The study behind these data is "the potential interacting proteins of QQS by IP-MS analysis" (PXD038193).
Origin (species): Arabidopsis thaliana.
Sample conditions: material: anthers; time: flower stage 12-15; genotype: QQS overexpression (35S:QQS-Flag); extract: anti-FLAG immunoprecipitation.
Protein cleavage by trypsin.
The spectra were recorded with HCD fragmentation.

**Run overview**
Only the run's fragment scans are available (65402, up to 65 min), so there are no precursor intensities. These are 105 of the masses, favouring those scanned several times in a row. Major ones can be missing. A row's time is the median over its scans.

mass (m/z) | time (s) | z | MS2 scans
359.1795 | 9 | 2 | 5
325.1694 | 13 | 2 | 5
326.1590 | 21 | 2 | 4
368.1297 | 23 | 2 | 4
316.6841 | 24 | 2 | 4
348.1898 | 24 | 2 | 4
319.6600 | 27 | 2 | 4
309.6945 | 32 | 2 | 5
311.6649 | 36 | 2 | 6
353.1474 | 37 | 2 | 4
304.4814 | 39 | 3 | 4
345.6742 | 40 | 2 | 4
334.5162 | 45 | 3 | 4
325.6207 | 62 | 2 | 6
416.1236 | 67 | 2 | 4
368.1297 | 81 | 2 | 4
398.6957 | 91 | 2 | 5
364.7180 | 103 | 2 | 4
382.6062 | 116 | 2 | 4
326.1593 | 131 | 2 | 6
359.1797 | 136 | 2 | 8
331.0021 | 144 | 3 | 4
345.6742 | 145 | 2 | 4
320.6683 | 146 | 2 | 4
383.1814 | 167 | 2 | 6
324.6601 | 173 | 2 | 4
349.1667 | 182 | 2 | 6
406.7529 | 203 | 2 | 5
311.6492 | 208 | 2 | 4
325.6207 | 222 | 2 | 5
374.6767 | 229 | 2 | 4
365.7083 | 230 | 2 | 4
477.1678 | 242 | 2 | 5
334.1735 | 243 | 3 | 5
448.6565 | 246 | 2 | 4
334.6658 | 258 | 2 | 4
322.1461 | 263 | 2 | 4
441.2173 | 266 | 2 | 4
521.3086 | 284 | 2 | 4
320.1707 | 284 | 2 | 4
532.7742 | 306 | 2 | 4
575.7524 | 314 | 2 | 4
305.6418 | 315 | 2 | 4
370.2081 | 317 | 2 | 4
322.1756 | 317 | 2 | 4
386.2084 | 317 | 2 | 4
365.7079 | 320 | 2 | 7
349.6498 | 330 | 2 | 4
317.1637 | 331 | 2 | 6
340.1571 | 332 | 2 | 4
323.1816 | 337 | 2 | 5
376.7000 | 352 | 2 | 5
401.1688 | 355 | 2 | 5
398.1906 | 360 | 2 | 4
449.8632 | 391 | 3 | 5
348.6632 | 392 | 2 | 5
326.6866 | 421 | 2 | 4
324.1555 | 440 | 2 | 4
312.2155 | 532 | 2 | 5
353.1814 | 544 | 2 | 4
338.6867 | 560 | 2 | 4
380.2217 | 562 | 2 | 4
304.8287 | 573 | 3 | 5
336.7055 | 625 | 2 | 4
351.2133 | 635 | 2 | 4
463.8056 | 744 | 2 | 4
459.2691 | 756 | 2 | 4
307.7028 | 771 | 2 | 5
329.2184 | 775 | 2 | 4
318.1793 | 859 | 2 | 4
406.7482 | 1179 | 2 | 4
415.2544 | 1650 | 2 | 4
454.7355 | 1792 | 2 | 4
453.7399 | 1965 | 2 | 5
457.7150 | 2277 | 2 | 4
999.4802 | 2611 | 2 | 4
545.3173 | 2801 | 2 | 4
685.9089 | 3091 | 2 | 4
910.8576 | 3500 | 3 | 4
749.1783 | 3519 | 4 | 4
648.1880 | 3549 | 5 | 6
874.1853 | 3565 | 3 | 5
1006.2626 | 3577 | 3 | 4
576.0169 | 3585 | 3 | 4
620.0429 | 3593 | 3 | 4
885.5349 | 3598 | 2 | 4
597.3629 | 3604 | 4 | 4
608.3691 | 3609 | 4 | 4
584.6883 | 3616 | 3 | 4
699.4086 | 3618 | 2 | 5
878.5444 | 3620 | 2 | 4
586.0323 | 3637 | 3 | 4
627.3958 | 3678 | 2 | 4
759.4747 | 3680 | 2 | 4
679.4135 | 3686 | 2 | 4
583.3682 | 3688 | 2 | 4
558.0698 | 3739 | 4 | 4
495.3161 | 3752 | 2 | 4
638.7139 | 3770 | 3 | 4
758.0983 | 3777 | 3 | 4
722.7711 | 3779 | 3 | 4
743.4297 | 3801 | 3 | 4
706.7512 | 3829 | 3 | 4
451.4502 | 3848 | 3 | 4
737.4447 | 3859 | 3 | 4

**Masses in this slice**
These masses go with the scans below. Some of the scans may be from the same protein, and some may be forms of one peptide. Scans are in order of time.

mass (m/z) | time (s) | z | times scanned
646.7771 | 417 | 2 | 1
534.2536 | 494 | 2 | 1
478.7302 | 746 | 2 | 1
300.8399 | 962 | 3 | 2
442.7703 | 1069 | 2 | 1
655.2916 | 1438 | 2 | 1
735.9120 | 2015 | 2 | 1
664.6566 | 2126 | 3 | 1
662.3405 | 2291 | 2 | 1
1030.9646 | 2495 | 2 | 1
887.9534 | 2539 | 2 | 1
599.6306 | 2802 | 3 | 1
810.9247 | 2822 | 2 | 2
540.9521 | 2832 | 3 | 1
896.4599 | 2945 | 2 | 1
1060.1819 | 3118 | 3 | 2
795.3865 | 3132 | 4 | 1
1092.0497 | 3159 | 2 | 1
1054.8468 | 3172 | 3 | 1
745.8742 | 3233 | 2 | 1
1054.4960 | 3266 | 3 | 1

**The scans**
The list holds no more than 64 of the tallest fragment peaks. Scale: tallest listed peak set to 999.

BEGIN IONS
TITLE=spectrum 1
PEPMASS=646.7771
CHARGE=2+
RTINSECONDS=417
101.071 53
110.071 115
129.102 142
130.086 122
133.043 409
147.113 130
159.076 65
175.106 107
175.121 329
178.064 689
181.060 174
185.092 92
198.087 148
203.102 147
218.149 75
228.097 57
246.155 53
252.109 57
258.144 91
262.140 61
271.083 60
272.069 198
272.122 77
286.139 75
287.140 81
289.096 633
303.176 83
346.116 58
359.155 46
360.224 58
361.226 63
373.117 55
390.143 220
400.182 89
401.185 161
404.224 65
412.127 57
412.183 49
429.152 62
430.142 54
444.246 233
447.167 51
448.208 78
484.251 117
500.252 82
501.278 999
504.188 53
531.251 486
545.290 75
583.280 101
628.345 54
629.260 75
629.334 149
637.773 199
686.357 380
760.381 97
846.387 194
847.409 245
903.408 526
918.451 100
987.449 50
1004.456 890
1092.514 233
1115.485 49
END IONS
Best hit: C[+57.0215]QTGC[+57.0215]GQPTQR
Match probability: 99%
Could also be: none in contention
Protein: Beta-galactosidase 3 (BGAL3, Q9SCV9)
Labelled peaks: 101.071 = imm(Q), 133.043 = a1, 159.076 = int(TG), 175.121 = y1, 271.083 = b2-H2O, 272.069 = b2-NH3, 289.096 = b2, 303.176 = y2, 346.116 = int(C[+57.0215]GQ), 373.117 = b3-NH3, 390.143 = b3, 404.224 = y3, 429.152 = b4-H2O, 430.142 = b4-NH3, 447.167 = b4, 484.251 = y4-NH3, 501.278 = y4, 629.334 = y5, 637.773 = precursor-H2O++, 686.357 = y6, 846.387 = y7, 903.408 = y8, 1004.456 = y9, 1115.485 = y10-NH3

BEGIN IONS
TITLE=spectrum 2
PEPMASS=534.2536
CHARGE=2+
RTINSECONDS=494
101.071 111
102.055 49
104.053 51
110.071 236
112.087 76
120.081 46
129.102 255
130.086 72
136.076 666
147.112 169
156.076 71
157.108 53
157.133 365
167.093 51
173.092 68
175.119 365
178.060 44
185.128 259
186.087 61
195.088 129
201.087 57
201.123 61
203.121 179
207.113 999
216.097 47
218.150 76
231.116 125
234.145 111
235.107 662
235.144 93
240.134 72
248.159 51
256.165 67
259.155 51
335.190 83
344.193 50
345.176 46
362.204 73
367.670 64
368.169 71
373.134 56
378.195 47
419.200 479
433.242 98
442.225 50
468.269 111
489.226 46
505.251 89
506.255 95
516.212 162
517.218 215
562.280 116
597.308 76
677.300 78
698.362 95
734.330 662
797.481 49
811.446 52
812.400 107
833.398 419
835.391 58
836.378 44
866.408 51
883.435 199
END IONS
Best hit: AYVGDEAQSK
Match probability: 99%
Could also be: none in contention
Protein: Actin-7 (ACT7, P53492) (or a close relative)
Labelled peaks: 101.071 = imm(Q), 102.055 = imm(E), 129.102 = y1-H2O, 130.086 = y1-NH3, 136.076 = imm(Y), 147.112 = y1, 173.092 = int(EA-CO), 201.087 = int(EA), 207.113 = a2, 216.097 = int(QS), 234.145 = y2, 235.107 = b2, 344.193 = y3-H2O, 345.176 = y3-NH3, 362.204 = y3, 367.670 = y7++, 373.134 = int(GDEA), 433.242 = y4, 562.280 = y5, 677.300 = y6, 734.330 = y7, 833.398 = y8

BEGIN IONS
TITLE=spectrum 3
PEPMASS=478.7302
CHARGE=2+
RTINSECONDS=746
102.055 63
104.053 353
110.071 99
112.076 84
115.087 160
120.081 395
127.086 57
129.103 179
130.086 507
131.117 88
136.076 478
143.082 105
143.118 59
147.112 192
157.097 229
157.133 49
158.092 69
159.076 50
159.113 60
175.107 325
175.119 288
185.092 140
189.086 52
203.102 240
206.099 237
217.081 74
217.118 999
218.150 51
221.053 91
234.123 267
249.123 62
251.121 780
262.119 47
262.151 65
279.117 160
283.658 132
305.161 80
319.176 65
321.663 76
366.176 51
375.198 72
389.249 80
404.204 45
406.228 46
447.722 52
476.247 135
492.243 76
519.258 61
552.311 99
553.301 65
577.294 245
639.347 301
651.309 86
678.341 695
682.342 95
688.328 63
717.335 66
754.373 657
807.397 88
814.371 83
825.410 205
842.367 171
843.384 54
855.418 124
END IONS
Best hit: MFTTTAER
Match probability: 99%
Could also be: none in contention
Protein: Actin-7 (ACT7, P53492) (or a close relative)
Labelled peaks: 102.055 = imm(E), 104.053 = imm(M), 120.081 = imm(F), 158.092 = y1-NH3, 175.119 = y1, 251.121 = a2, 279.117 = b2, 375.198 = y3, 404.204 = y7-H2O++, 476.247 = y4, 577.294 = y5, 678.341 = y6, 807.397 = y7-H2O, 825.410 = y7

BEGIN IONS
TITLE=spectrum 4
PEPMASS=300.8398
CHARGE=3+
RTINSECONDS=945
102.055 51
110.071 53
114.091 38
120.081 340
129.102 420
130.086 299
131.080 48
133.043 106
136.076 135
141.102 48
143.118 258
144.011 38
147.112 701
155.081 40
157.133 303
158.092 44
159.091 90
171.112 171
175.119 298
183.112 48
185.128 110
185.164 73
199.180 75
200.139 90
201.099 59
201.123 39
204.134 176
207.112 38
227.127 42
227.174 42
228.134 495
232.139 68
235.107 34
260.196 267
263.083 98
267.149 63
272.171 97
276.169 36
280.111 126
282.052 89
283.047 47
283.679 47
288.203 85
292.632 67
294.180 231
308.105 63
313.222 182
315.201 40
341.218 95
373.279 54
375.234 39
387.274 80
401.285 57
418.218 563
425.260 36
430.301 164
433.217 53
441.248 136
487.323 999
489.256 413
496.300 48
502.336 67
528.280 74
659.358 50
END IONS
Best hit: AGLYAHLR
Match probability: 90%
Could also be: none in contention
Protein: Beta-galactosidase 3 (BGAL3, Q9SCV9)
Labelled peaks: 110.071 = imm(H), 136.076 = imm(Y), 158.092 = y1-NH3, 175.119 = y1, 288.203 = y2, 425.260 = y3, 496.300 = y4, 659.358 = y5

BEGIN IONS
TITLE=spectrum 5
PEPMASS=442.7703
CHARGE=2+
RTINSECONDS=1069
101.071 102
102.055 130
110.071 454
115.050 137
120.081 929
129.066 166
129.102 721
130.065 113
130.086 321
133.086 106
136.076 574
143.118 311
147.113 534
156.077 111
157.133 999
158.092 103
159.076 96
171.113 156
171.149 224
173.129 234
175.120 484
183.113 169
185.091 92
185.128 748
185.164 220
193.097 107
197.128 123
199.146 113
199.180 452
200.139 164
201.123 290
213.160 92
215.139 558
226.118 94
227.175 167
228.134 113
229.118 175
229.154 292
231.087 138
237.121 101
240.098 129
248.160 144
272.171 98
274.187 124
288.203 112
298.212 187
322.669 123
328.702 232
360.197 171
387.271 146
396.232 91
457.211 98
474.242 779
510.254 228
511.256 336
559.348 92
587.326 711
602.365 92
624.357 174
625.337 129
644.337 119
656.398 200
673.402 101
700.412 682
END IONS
Best hit: ALLINGQR
Match probability: 70%
Could also be: ALIINGQR (30%)
Mass alone cannot separate the I and L versions.
Protein: Beta-galactosidase 3 (BGAL3, Q9SCV9) (or a close relative)
Labelled peaks (first sequence): 101.071 = imm(Q), 157.133 = a2, 158.092 = y1-NH3, 175.120 = y1, 185.128 = b2, 298.212 = b3, 360.197 = y3, 457.211 = y4-NH3, 474.242 = y4, 587.326 = y5, 700.412 = y6

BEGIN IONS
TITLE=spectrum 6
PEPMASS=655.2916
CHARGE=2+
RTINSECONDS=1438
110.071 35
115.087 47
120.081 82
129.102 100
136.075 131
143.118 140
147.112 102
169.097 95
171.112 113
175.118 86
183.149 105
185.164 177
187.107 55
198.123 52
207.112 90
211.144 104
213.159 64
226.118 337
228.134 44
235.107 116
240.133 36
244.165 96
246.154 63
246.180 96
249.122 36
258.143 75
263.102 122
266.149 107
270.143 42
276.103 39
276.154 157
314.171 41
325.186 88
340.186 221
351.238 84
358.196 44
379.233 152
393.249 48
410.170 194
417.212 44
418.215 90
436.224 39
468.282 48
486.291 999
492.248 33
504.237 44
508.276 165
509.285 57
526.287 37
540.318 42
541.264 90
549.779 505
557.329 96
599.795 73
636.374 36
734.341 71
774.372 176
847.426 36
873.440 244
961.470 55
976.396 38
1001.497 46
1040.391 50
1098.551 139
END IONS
Best hit: GIVSNWDDM[+15.9949]EK
Match probability: 45%
Could also be: none in contention
Protein: Actin-7 (ACT7, P53492) (or a close relative), if the peptide is right
Labelled peaks: 129.102 = y1-H2O, 143.118 = a2, 147.112 = y1, 171.112 = b2, 258.143 = y2-H2O, 276.154 = y2, 976.396 = y8-CH4SO, 1040.391 = y8

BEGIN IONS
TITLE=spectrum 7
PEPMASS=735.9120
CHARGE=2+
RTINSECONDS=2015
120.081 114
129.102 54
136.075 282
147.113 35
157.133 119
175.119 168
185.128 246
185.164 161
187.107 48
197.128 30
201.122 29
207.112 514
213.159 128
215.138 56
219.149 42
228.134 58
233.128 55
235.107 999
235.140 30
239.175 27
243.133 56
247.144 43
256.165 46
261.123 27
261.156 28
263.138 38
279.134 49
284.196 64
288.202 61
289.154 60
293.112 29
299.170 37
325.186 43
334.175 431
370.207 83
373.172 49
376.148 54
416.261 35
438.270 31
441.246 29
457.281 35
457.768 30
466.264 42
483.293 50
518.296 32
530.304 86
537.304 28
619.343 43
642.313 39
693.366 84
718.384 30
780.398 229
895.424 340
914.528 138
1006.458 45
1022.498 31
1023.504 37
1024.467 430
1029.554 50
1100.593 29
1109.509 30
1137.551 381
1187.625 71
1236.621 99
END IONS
Best hit: ALVSADPVVTSIGNK
Match probability: 90%
Could also be: none in contention
Protein: Beta-galactosidase 3 (BGAL3, Q9SCV9)
Labelled peaks: 129.102 = y1-H2O, 147.113 = y1, 157.133 = a2, 185.128 = b2, 261.156 = y2, 284.196 = b3, 457.768 = y9++, 518.296 = y5, 619.343 = y6, 914.528 = y9, 1029.554 = y10, 1100.593 = y11, 1187.625 = y12

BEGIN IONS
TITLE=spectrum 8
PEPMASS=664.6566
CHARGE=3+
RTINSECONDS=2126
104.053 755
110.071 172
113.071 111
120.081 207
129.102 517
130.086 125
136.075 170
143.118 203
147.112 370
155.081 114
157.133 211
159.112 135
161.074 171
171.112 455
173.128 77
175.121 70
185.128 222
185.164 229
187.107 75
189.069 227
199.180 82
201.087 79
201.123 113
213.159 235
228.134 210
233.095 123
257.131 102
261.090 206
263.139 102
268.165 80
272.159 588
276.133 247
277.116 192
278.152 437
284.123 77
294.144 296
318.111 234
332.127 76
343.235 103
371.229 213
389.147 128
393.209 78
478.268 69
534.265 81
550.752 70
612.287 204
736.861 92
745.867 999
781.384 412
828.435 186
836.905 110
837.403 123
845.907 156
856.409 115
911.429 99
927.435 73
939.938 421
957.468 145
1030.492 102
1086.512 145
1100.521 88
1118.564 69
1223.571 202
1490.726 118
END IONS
Best hit: IGMEAPGIHETTYNSIMK
Match probability: 99%
Could also be: none in contention
Protein: Actin-7 (ACT7, P53492)
Labelled peaks: 104.053 = imm(M), 110.071 = imm(H), 129.102 = y1-H2O, 130.086 = y1-NH3, 136.075 = imm(Y), 143.118 = a2, 147.112 = y1, 155.081 = int(PG), 161.074 = int(GM-CO), 171.112 = b2, 173.128 = int(SI-CO), 189.069 = int(GM), 201.087 = int(EA), 201.123 = int(SI), 233.095 = int(ME-CO), 261.090 = int(ME), 268.165 = int(PGI), 278.152 = y2, 318.111 = int(GME), 332.127 = int(MEA), 389.147 = int(GMEA), 478.268 = y4, 534.265 = int(PGIHE), 612.287 = y10++, 736.861 = y13-H2O++, 745.867 = y13++, 781.384 = y14++, 836.905 = y15-H2O++, 837.403 = y15-H2O++ iso1, 845.907 = y15++, 911.429 = y16++, 939.938 = y17++, 957.468 = y8, 1086.512 = y9, 1223.571 = y10, 1490.726 = y13

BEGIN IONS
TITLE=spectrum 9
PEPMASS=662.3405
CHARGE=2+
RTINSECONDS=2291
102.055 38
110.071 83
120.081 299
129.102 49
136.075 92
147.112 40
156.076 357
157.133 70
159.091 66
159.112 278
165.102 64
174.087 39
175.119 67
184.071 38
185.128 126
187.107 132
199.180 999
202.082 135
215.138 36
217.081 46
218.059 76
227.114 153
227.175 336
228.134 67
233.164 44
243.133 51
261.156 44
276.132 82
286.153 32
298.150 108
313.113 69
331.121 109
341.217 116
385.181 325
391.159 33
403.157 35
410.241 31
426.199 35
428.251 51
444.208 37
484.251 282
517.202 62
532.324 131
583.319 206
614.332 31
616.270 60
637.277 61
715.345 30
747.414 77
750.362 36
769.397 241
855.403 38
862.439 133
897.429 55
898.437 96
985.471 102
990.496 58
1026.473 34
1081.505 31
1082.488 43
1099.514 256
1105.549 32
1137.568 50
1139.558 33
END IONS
Best hit: IALEFISSSDNK
Match probability: 90%
Could also be: none in contention
Protein: ditrans,polycis-polyprenyl diphosphate synthase [(2E,6E)-farnesyldiphosphate specific] (AN1_LOCUS1278, A0A654E938)
Labelled peaks: 102.055 = imm(E), 120.081 = imm(F), 129.102 = y1-H2O, 147.112 = y1, 157.133 = a2, 185.128 = b2, 261.156 = y2, 637.277 = y6, 750.362 = y7, 897.429 = y8, 1026.473 = y9, 1139.558 = y10

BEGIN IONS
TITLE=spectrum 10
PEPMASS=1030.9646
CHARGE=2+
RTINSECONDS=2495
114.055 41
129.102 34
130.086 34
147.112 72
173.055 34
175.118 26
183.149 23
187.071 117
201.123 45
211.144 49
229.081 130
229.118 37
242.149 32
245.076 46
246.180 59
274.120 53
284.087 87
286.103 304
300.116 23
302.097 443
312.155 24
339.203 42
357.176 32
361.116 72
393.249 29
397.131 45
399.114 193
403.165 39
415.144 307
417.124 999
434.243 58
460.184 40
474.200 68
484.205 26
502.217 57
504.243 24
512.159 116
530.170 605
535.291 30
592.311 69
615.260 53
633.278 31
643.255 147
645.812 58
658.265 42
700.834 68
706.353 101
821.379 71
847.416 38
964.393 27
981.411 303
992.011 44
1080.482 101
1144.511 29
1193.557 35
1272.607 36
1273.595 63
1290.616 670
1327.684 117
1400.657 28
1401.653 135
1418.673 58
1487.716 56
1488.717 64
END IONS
Best hit: [+42.0106]-ADGEDIQPLVC[+57.0215]DNGTGMVK
Match probability: 85%
Could also be: none in contention
Protein: Actin-7 (ACT7, P53492) (or a close relative)
Labelled peaks: 114.055 = b1, 129.102 = y1-H2O, 130.086 = y1-NH3, 147.112 = y1, 173.055 = int(DG), 183.149 = int(PL-CO), 187.071 = int(GE), 201.123 = int(DI-CO), 211.144 = int(PL), 229.081 = b2, 229.118 = int(DI), 242.149 = int(IQ), 245.076 = int(ED), 246.180 = y2, 284.087 = int(DGE-H2O), 286.103 = b3, 302.097 = int(DGE), 339.203 = int(IQP), 357.176 = int(DIQ), 397.131 = b4-H2O, 415.144 = b4, 417.124 = int(DGED), 434.243 = y4, 512.159 = b5-H2O, 530.170 = b5, 535.291 = y5, 592.311 = y6, 615.260 = a6, 643.255 = b6, 645.812 = y12++, 700.834 = y13-H2O++, 706.353 = y7, 821.379 = y8, 964.393 = y9-NH3, 981.411 = y9, 1080.482 = y10, 1193.557 = y11, 1272.607 = y12-H2O, 1273.595 = y12-NH3, 1290.616 = y12, 1400.657 = y13-H2O, 1401.653 = y13-NH3, 1418.673 = y13

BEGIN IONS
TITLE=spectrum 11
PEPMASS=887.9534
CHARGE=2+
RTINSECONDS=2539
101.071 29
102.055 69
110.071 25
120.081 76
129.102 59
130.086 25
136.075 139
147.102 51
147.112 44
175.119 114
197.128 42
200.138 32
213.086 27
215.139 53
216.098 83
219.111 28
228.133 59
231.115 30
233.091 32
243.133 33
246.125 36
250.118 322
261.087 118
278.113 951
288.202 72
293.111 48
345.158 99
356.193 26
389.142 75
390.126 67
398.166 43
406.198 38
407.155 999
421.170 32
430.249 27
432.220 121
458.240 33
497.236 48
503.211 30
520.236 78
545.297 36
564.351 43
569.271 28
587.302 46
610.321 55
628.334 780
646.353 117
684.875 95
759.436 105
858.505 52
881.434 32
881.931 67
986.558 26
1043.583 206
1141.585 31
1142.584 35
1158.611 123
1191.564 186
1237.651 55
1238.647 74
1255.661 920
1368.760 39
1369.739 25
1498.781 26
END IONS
Best hit: NYELPDGQVITIGAER
Match probability: 99%
Could also be: none in contention
Protein: Actin-7 (ACT7, P53492) (or a close relative)
Labelled peaks: 101.071 = imm(Q), 102.055 = imm(E), 136.075 = imm(Y), 175.119 = y1, 197.128 = int(IT-H2O), 200.138 = int(QV-CO), 213.086 = int(PD), 215.139 = int(IT), 228.133 = int(QV), 243.133 = int(EL), 250.118 = a2, 261.087 = b2-NH3, 278.113 = b2, 293.111 = int(YE), 389.142 = b3-H2O, 390.126 = b3-NH3, 398.166 = int(PDGQ), 406.198 = int(YEL), 407.155 = b3, 432.220 = y4, 497.236 = int(PDGQV), 503.211 = b4-NH3, 520.236 = b4, 545.297 = y5, 610.321 = int(PDGQVI), 628.334 = y12++, 646.353 = y6, 684.875 = y13++, 759.436 = y7, 858.505 = y8, 986.558 = y9, 1043.583 = y10, 1141.585 = y11-NH3, 1142.584 = y11-NH3 iso1, 1158.611 = y11, 1237.651 = y12-H2O, 1238.647 = y12-NH3, 1255.661 = y12, 1368.760 = y13

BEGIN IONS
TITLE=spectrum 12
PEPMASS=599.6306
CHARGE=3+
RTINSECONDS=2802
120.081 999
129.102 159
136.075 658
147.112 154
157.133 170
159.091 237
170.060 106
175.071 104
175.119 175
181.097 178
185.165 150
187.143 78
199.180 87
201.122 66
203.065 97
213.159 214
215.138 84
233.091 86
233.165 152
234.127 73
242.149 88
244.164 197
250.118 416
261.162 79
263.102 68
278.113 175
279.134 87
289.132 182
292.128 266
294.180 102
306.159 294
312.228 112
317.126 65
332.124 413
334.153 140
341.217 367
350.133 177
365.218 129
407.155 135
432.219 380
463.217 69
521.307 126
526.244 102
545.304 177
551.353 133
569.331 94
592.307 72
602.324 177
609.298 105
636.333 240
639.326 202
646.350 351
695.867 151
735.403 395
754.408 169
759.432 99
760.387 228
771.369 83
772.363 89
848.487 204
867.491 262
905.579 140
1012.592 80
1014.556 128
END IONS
Compared with scan 11, this peptide measures about 21.98 Da heavier. The peaks in common include scan 11's b2, b3, y1, y4, y5, y6 and y7. Shifted by that mass, divided by the ion's charge: that scan's y12++ to 639.326, y13++ to 695.867.
Best hit: NYELPDGQVITIGAER, carrying a sodium ion in place of a proton (+21.982 Da) at an undetermined site
Match probability: 90%
Could also be: none in contention
Protein: Actin-7 (ACT7, P53492) (or a close relative)
Labelled peaks: 136.075 = imm(Y), 175.119 = y1, 242.149 = int(IGA), 250.118 = a2, 278.113 = b2, 341.217 = int(QVI), 407.155 = b3, 432.219 = y4, 545.304 = y5, 639.326 = y12++, 646.350 = y6, 695.867 = y13++, 759.432 = y7, 760.387 = y14++

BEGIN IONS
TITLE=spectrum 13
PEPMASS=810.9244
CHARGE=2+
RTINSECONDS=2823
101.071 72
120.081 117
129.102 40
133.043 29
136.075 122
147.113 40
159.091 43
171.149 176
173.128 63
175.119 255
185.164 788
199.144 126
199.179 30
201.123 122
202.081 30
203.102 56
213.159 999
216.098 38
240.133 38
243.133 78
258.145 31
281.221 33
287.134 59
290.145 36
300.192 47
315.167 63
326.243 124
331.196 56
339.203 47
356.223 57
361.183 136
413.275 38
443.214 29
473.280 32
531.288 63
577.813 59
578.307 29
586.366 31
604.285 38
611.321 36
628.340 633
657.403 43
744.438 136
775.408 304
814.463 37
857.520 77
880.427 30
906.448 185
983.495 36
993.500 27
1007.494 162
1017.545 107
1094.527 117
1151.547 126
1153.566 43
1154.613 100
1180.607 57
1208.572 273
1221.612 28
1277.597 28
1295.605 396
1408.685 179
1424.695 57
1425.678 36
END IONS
Best hit: IVLSGGSTMFPGIADR
Match probability: 99%
Could also be: none in contention
Protein: Actin-7 (ACT7, P53492)
Labelled peaks: 120.081 = imm(F), 173.128 = int(LS-CO), 175.119 = y1, 185.164 = a2, 201.123 = int(LS), 202.081 = int(SGG), 213.159 = b2, 240.133 = int(LSG-H2O), 258.145 = int(LSG), 290.145 = y2, 300.192 = int(VLS), 315.167 = int(LSGG), 326.243 = b3, 339.203 = int(PGIA), 361.183 = y3, 413.275 = b4, 531.288 = y5, 628.340 = y6, 775.408 = y7, 906.448 = y8, 993.500 = b10, 1007.494 = y9, 1094.527 = y10, 1151.547 = y11, 1208.572 = y12, 1277.597 = y13-H2O, 1295.605 = y13, 1408.685 = y14

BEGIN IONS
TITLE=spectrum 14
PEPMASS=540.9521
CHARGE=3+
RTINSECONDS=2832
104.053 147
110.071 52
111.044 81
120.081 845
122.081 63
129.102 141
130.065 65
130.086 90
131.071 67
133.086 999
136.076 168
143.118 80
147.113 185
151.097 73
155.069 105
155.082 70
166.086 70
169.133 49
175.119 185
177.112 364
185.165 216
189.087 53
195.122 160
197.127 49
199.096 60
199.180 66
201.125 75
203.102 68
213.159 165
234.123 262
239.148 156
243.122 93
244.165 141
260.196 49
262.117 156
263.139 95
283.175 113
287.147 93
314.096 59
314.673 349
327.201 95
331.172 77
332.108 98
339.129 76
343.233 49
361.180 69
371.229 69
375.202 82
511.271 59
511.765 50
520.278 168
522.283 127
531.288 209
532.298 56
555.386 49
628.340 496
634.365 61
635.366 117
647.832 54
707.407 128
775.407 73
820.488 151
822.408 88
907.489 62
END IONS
Same neutral mass as scan 13, at another charge and at about the same time. Shared peaks include that scan's b2, y1, y3, y5, y6 and y7.
Best hit: IVLSGGSTMFPGIADR
Match probability: 90%
Could also be: none in contention
Protein: Actin-7 (ACT7, P53492)
Labelled peaks: 104.053 = imm(M), 120.081 = imm(F), 175.119 = y1, 185.165 = a2, 213.159 = b2, 314.673 = y6++, 361.180 = y3, 531.288 = y5, 628.340 = y6, 775.407 = y7

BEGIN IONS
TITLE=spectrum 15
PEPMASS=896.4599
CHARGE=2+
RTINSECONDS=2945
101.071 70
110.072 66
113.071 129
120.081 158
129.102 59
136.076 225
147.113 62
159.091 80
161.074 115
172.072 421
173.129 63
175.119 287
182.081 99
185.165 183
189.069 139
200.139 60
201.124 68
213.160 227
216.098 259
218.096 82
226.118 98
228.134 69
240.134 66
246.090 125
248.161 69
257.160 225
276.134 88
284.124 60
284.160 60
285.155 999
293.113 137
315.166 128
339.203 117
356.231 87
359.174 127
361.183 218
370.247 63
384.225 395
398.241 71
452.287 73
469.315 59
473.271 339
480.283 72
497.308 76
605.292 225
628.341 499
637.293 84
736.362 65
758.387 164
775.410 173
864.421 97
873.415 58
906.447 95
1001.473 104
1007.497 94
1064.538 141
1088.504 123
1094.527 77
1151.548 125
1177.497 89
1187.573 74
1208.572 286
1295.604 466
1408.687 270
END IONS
Compared with scan 14, this peptide measures about 171.07 Da heavier. Recurring here: that scan's y1, y3, y6 and y7. Shifted by that mass: scan 14's b2 to 384.225 (b4 here).
Best hit: GNIVLSGGSTMFPGIADR
Match probability: 99%
Could also be: none in contention
Protein: Actin-7 (ACT7, P53492)
Labelled peaks: 120.081 = imm(F), 172.072 = b2, 173.129 = int(LS-CO), 175.119 = y1, 185.165 = int(IV-CO), 200.139 = int(NI-CO), 201.124 = int(LS), 213.160 = int(IV), 228.134 = int(NI), 257.160 = a3, 285.155 = b3, 315.166 = int(LSGG), 339.203 = int(PGIA), 356.231 = a4, 361.183 = y3, 384.225 = b4, 469.315 = a5, 480.283 = b5-NH3, 497.308 = b5, 628.341 = y6, 758.387 = y7-NH3, 775.410 = y7, 906.447 = y8, 1007.497 = y9, 1094.527 = y10, 1151.548 = y11, 1208.572 = y12, 1295.604 = y13, 1408.687 = y14

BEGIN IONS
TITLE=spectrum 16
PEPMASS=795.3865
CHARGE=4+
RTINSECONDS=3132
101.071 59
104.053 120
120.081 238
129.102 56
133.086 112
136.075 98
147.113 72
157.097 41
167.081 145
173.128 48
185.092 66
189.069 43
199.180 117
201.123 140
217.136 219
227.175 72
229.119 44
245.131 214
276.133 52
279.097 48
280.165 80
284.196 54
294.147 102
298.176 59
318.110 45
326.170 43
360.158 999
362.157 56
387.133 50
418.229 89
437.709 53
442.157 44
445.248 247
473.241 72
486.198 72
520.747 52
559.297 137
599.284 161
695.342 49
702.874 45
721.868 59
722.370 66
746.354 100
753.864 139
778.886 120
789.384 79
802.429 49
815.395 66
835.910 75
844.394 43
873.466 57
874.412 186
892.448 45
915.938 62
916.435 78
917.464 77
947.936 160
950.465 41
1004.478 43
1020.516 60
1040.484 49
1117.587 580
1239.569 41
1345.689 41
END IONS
Best hit: C[+57.0215]PEVLFQPSLIGMEAPGIHETTYNSIM[+15.9949]K
Match probability: 90%
Could also be: none in contention
Protein: Actin-7 (ACT7, P53492)
Labelled peaks: 101.071 = imm(Q), 104.053 = imm(M), 120.081 = imm(F), 129.102 = y1-H2O, 136.075 = imm(Y), 147.113 = y1, 280.165 = int(PSL-H2O), 284.196 = int(LIG), 294.147 = y2, 298.176 = int(PSL), 318.110 = int(GME), 326.170 = int(PEV), 387.133 = b3, 486.198 = b4, 599.284 = b5, 721.868 = y13-CH4SO++, 722.370 = y13-CH4SO++ iso1, 746.354 = b6, 753.864 = y13++, 789.384 = y14++, 874.412 = b7, 915.938 = y17-CH4SO++, 916.435 = y17-CH4SO++ iso1, 947.936 = y17++, 1004.478 = y18++, 1040.484 = b9-H2O, 1239.569 = y10

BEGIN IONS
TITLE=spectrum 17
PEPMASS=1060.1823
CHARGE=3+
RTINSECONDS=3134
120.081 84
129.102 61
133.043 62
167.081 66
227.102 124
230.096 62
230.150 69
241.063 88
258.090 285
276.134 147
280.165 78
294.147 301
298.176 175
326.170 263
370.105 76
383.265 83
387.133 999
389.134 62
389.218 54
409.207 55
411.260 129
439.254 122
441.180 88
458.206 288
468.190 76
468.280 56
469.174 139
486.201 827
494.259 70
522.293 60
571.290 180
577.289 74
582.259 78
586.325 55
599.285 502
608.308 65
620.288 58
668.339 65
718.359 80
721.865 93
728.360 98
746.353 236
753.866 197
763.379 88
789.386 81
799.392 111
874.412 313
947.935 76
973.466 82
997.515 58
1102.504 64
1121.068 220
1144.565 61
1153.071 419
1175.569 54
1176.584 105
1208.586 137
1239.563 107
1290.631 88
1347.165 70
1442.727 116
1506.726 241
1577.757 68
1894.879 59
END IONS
The same neutral mass as scan 16, at another charge and at about the same time. Shared peaks include scan 16's b5, b6, b7, y2, y10, y13++, y14++ and y17++.
Best hit: C[+57.0215]PEVLFQPSLIGMEAPGIHETTYNSIM[+15.9949]K
Match probability: 99%
Could also be: none in contention
Protein: Actin-7 (ACT7, P53492)
Labelled peaks: 120.081 = imm(F), 129.102 = y1-H2O, 133.043 = a1, 227.102 = int(PE), 230.096 = a2, 230.150 = y2-CH4SO, 258.090 = b2, 276.134 = int(FQ), 280.165 = int(PSL-H2O), 294.147 = y2, 298.176 = int(PSL), 326.170 = int(PEV), 387.133 = b3, 389.218 = y3-H2O, 411.260 = int(PSLI), 439.254 = int(PEVL), 458.206 = a4, 468.190 = b4-H2O, 468.280 = int(PSLIG), 486.201 = b4, 494.259 = y4, 571.290 = a5, 586.325 = int(PEVLF), 599.285 = b5, 608.308 = y5, 620.288 = y10++, 718.359 = a6, 721.865 = y13-CH4SO++, 746.353 = b6, 753.866 = y13++, 789.386 = y14++, 874.412 = b7, 947.935 = y17++, 973.466 = y8, 1102.504 = y9, 1121.068 = y21-CH4SO++, 1153.071 = y21++, 1175.569 = y10-CH4SO, 1208.586 = y22-NH3++, 1239.563 = y10, 1290.631 = y23++, 1347.165 = y24++, 1442.727 = y13-CH4SO, 1506.726 = y13, 1577.757 = y14, 1894.879 = y17

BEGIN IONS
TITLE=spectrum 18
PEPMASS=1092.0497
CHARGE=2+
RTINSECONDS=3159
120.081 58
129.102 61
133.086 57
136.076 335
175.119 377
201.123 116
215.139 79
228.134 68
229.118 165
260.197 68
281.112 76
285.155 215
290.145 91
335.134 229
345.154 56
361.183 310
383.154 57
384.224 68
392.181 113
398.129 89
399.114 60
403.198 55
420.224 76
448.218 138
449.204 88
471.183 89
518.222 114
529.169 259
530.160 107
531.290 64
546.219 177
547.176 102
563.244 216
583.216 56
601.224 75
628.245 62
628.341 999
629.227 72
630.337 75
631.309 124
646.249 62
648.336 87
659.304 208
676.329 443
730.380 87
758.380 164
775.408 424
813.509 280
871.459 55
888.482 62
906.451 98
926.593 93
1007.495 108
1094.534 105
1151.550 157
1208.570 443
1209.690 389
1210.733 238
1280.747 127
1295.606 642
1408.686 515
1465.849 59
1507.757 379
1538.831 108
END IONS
Relative to scan 15, this peptide measures about 391.18 Da heavier. Shared peaks include scan 15's y3, y6, y8, y9, y10, y11, y12 and y13. Shifted by that mass: that scan's b2 to 563.244 (b5 here), b3 to 676.329 (b6 here), b5 to 888.482 (b8 here).
Best hit: DLYGNIVLSGGSTMFPGIADR
Match probability: 99%
Could also be: none in contention
Protein: Actin-7 (ACT7, P53492)
Labelled peaks: 120.081 = imm(F), 136.076 = imm(Y), 175.119 = y1, 201.123 = a2, 228.134 = int(NI), 229.118 = b2, 285.155 = int(GNI), 290.145 = y2, 335.134 = int(YGN), 361.183 = y3, 384.224 = int(GNIV), 392.181 = b3, 448.218 = int(LYGN), 449.204 = b4, 531.290 = y5, 546.219 = b5-NH3, 563.244 = b5, 628.341 = y6, 648.336 = a6, 659.304 = b6-NH3, 676.329 = b6, 871.459 = b8-NH3, 888.482 = b8, 906.451 = y8, 1007.495 = y9, 1094.534 = y10, 1151.550 = y11, 1208.570 = y12, 1295.606 = y13, 1408.686 = b14, 1507.757 = y15

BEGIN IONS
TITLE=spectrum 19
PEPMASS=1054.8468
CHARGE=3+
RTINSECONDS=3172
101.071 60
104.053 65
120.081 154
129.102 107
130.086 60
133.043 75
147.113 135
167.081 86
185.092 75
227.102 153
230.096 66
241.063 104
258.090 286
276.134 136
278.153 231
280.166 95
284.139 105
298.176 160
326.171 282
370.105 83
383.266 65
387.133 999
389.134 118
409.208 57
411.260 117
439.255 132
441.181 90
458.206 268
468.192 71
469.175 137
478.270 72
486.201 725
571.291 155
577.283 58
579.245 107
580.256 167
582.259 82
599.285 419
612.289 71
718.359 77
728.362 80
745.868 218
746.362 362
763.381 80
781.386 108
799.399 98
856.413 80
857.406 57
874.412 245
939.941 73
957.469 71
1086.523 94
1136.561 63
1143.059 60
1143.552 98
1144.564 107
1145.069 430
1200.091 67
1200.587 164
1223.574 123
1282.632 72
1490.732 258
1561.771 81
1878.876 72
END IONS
Compared with scan 16, the neutral mass is about 16.00 Da lighter. The peaks in common include that scan's b3, b4, b5, b6, b7 and y1. Moved by the same mass, divided by the ion's charge: scan 16's y2 to 278.153, y10 to 1223.574, y13++ to 745.868, y14++ to 781.386, y17++ to 939.941.
Best hit: C[+57.0215]PEVLFQPSLIGMEAPGIHETTYNSIMK
Match probability: 99%
Could also be: none in contention
Protein: Actin-7 (ACT7, P53492)
Labelled peaks: 101.071 = imm(Q), 104.053 = imm(M), 120.081 = imm(F), 129.102 = y1-H2O, 130.086 = y1-NH3, 133.043 = a1, 147.113 = y1, 167.081 = int(PS-H2O), 185.092 = int(PS), 227.102 = int(PE), 230.096 = a2, 258.090 = b2, 276.134 = int(FQ), 278.153 = y2, 280.166 = int(PSL-H2O), 298.176 = int(PSL), 326.171 = int(PEV), 387.133 = b3, 411.260 = int(PSLI), 439.255 = int(PEVL), 458.206 = a4, 468.192 = b4-H2O, 478.270 = y4, 486.201 = b4, 571.291 = a5, 599.285 = b5, 612.289 = y10++, 718.359 = a6, 745.868 = y13++, 746.362 = b6, 781.386 = y14++, 874.412 = b7, 939.941 = y17++, 957.469 = y8, 1086.523 = y9, 1136.561 = y21-NH3++, 1145.069 = y21++, 1200.091 = y22-H2O++, 1200.587 = y22-NH3++, 1223.574 = y10, 1282.632 = y23++, 1490.732 = y13, 1561.771 = y14, 1878.876 = y17

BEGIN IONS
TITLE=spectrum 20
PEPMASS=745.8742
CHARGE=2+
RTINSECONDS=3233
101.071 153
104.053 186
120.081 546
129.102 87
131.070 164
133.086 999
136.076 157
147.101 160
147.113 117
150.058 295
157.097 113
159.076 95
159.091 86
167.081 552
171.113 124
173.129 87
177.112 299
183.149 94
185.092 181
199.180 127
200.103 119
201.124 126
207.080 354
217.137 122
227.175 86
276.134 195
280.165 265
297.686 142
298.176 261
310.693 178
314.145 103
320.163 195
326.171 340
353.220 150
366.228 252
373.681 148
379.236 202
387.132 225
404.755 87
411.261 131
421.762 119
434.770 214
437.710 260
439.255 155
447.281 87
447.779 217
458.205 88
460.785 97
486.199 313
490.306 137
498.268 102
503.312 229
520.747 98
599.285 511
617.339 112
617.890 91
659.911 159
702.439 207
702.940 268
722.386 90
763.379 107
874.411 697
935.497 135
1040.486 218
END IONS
Against scan 19, this peptide measures about 1671.78 Da lighter. The peaks in common include scan 19's b3, b4, b5 and b7.
Best hit: C[+57.0215]PEVLFQPSLIGM
Match probability: 99%
Could also be: none in contention
Protein: Actin-7 (ACT7, P53492)
Labelled peaks: 101.071 = imm(Q), 104.053 = imm(M), 120.081 = imm(F), 150.058 = y1, 207.080 = y2, 280.165 = int(PSL-H2O), 298.176 = int(PSL), 320.163 = y3, 326.171 = int(PEV), 387.132 = b3, 411.261 = int(PSLI), 439.255 = int(PEVL), 458.205 = a4, 486.199 = b4, 599.285 = b5, 874.411 = b7, 1040.486 = b9-H2O

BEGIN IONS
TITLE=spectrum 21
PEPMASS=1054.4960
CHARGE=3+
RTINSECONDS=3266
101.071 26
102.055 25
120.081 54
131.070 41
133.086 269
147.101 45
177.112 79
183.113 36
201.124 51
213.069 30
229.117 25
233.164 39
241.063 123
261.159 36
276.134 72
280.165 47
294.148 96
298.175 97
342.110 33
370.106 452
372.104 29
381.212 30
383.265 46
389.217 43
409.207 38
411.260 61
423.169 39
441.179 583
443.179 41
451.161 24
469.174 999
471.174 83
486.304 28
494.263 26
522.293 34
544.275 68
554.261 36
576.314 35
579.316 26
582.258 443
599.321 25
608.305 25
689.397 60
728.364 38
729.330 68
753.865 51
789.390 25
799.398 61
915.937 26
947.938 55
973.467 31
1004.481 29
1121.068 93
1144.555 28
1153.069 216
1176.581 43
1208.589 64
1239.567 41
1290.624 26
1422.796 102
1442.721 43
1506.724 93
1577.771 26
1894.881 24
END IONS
Best hit: C[+39.9949]PEVLFQPSLIGMEAPGIHETTYNSIM[+15.9949]K
Match probability: 40%
Could also be: none in contention
Protein: Actin-7 (ACT7, P53492), if the peptide is right
Labelled peaks: 101.071 = imm(Q), 102.055 = imm(E), 120.081 = imm(F), 183.113 = int(SL-H2O), 201.124 = int(SL), 213.069 = a2, 229.117 = int(EV), 233.164 = int(LF-CO), 241.063 = b2, 261.159 = int(LF), 276.134 = int(FQ), 280.165 = int(PSL-H2O), 294.148 = y2, 298.175 = int(PSL), 342.110 = a3, 370.106 = b3, 389.217 = int(LFQ), 411.260 = int(PSLI), 441.179 = a4, 451.161 = b4-H2O, 469.174 = b4, 494.263 = y4, 554.261 = a5, 582.258 = b5, 599.321 = int(PSLIGM), 608.305 = y5, 729.330 = b6, 753.865 = y13++, 789.390 = y14++, 915.937 = y17-CH4SO++, 947.938 = y17++, 973.467 = y8, 1004.481 = y18++, 1121.068 = y21-CH4SO++, 1144.555 = y21-NH3++, 1153.069 = y21++, 1208.589 = y22-NH3++, 1239.567 = y10, 1290.624 = y23++, 1442.721 = y13-CH4SO, 1506.724 = y13, 1577.771 = y14, 1894.881 = y17

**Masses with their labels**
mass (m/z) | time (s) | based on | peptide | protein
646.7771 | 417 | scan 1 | C[+57.0215]QTGC[+57.0215]GQPTQR | BGAL3
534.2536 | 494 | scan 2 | AYVGDEAQSK | ACT7 (or a close relative)
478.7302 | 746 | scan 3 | MFTTTAER | ACT7 (or a close relative)
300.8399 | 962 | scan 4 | AGLYAHLR | BGAL3
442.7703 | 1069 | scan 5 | ALLINGQR (I or L uncertain) | BGAL3 (or a close relative)
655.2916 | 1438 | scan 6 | GIVSNWDDM[+15.9949]EK (only a guess) | ACT7 (or a close relative), if the peptide is right
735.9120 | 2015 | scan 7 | ALVSADPVVTSIGNK | BGAL3
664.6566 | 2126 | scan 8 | IGMEAPGIHETTYNSIMK | ACT7
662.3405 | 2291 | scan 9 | IALEFISSSDNK | ditrans,polycis-polyprenyl diphosphate synthase [(2E,6E)-farnesyldiphosphate specific] (A0A654E938)
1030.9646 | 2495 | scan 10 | [+42.0106]-ADGEDIQPLVC[+57.0215]DNGTGMVK | ACT7 (or a close relative)
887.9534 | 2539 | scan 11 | NYELPDGQVITIGAER | ACT7 (or a close relative)
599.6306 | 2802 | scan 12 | NYELPDGQVITIGAER plus a sodium ion in place of a proton (+21.982 Da), site not determined | ACT7 (or a close relative)
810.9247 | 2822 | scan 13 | IVLSGGSTMFPGIADR | ACT7
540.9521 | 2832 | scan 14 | IVLSGGSTMFPGIADR | ACT7
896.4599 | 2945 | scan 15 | GNIVLSGGSTMFPGIADR | ACT7
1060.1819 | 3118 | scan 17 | C[+57.0215]PEVLFQPSLIGMEAPGIHETTYNSIM[+15.9949]K | ACT7
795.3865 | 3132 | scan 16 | C[+57.0215]PEVLFQPSLIGMEAPGIHETTYNSIM[+15.9949]K | ACT7
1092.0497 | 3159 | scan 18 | DLYGNIVLSGGSTMFPGIADR | ACT7
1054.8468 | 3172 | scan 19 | C[+57.0215]PEVLFQPSLIGMEAPGIHETTYNSIMK | ACT7
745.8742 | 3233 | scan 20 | C[+57.0215]PEVLFQPSLIGM | ACT7
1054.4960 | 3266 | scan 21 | C[+39.9949]PEVLFQPSLIGMEAPGIHETTYNSIM[+15.9949]K (only a guess) | ACT7, if the peptide is right

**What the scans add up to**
- Scans 1, 4, 5 and 7: 4 peptides of Beta-galactosidase 3 (BGAL3, Q9SCV9). These scans cover residues 39-46, 113-120, 351-365 and 687-697 of its 856 residues. 1 of the peptides could also come from a close relative.
- Scans 2, 3, 8, 10, 11, 12, 13, 14, 15, 16, 17, 18, 19 and 20: 10 peptides of Actin-7 (ACT7, P53492). These scans cover residues 2-20, 54-63, 201-208, 241-256, 259-286 and 294-314 of its 377 residues. 4 of the peptides could also come from a close relative. Scans 6 and 21 may belong here too.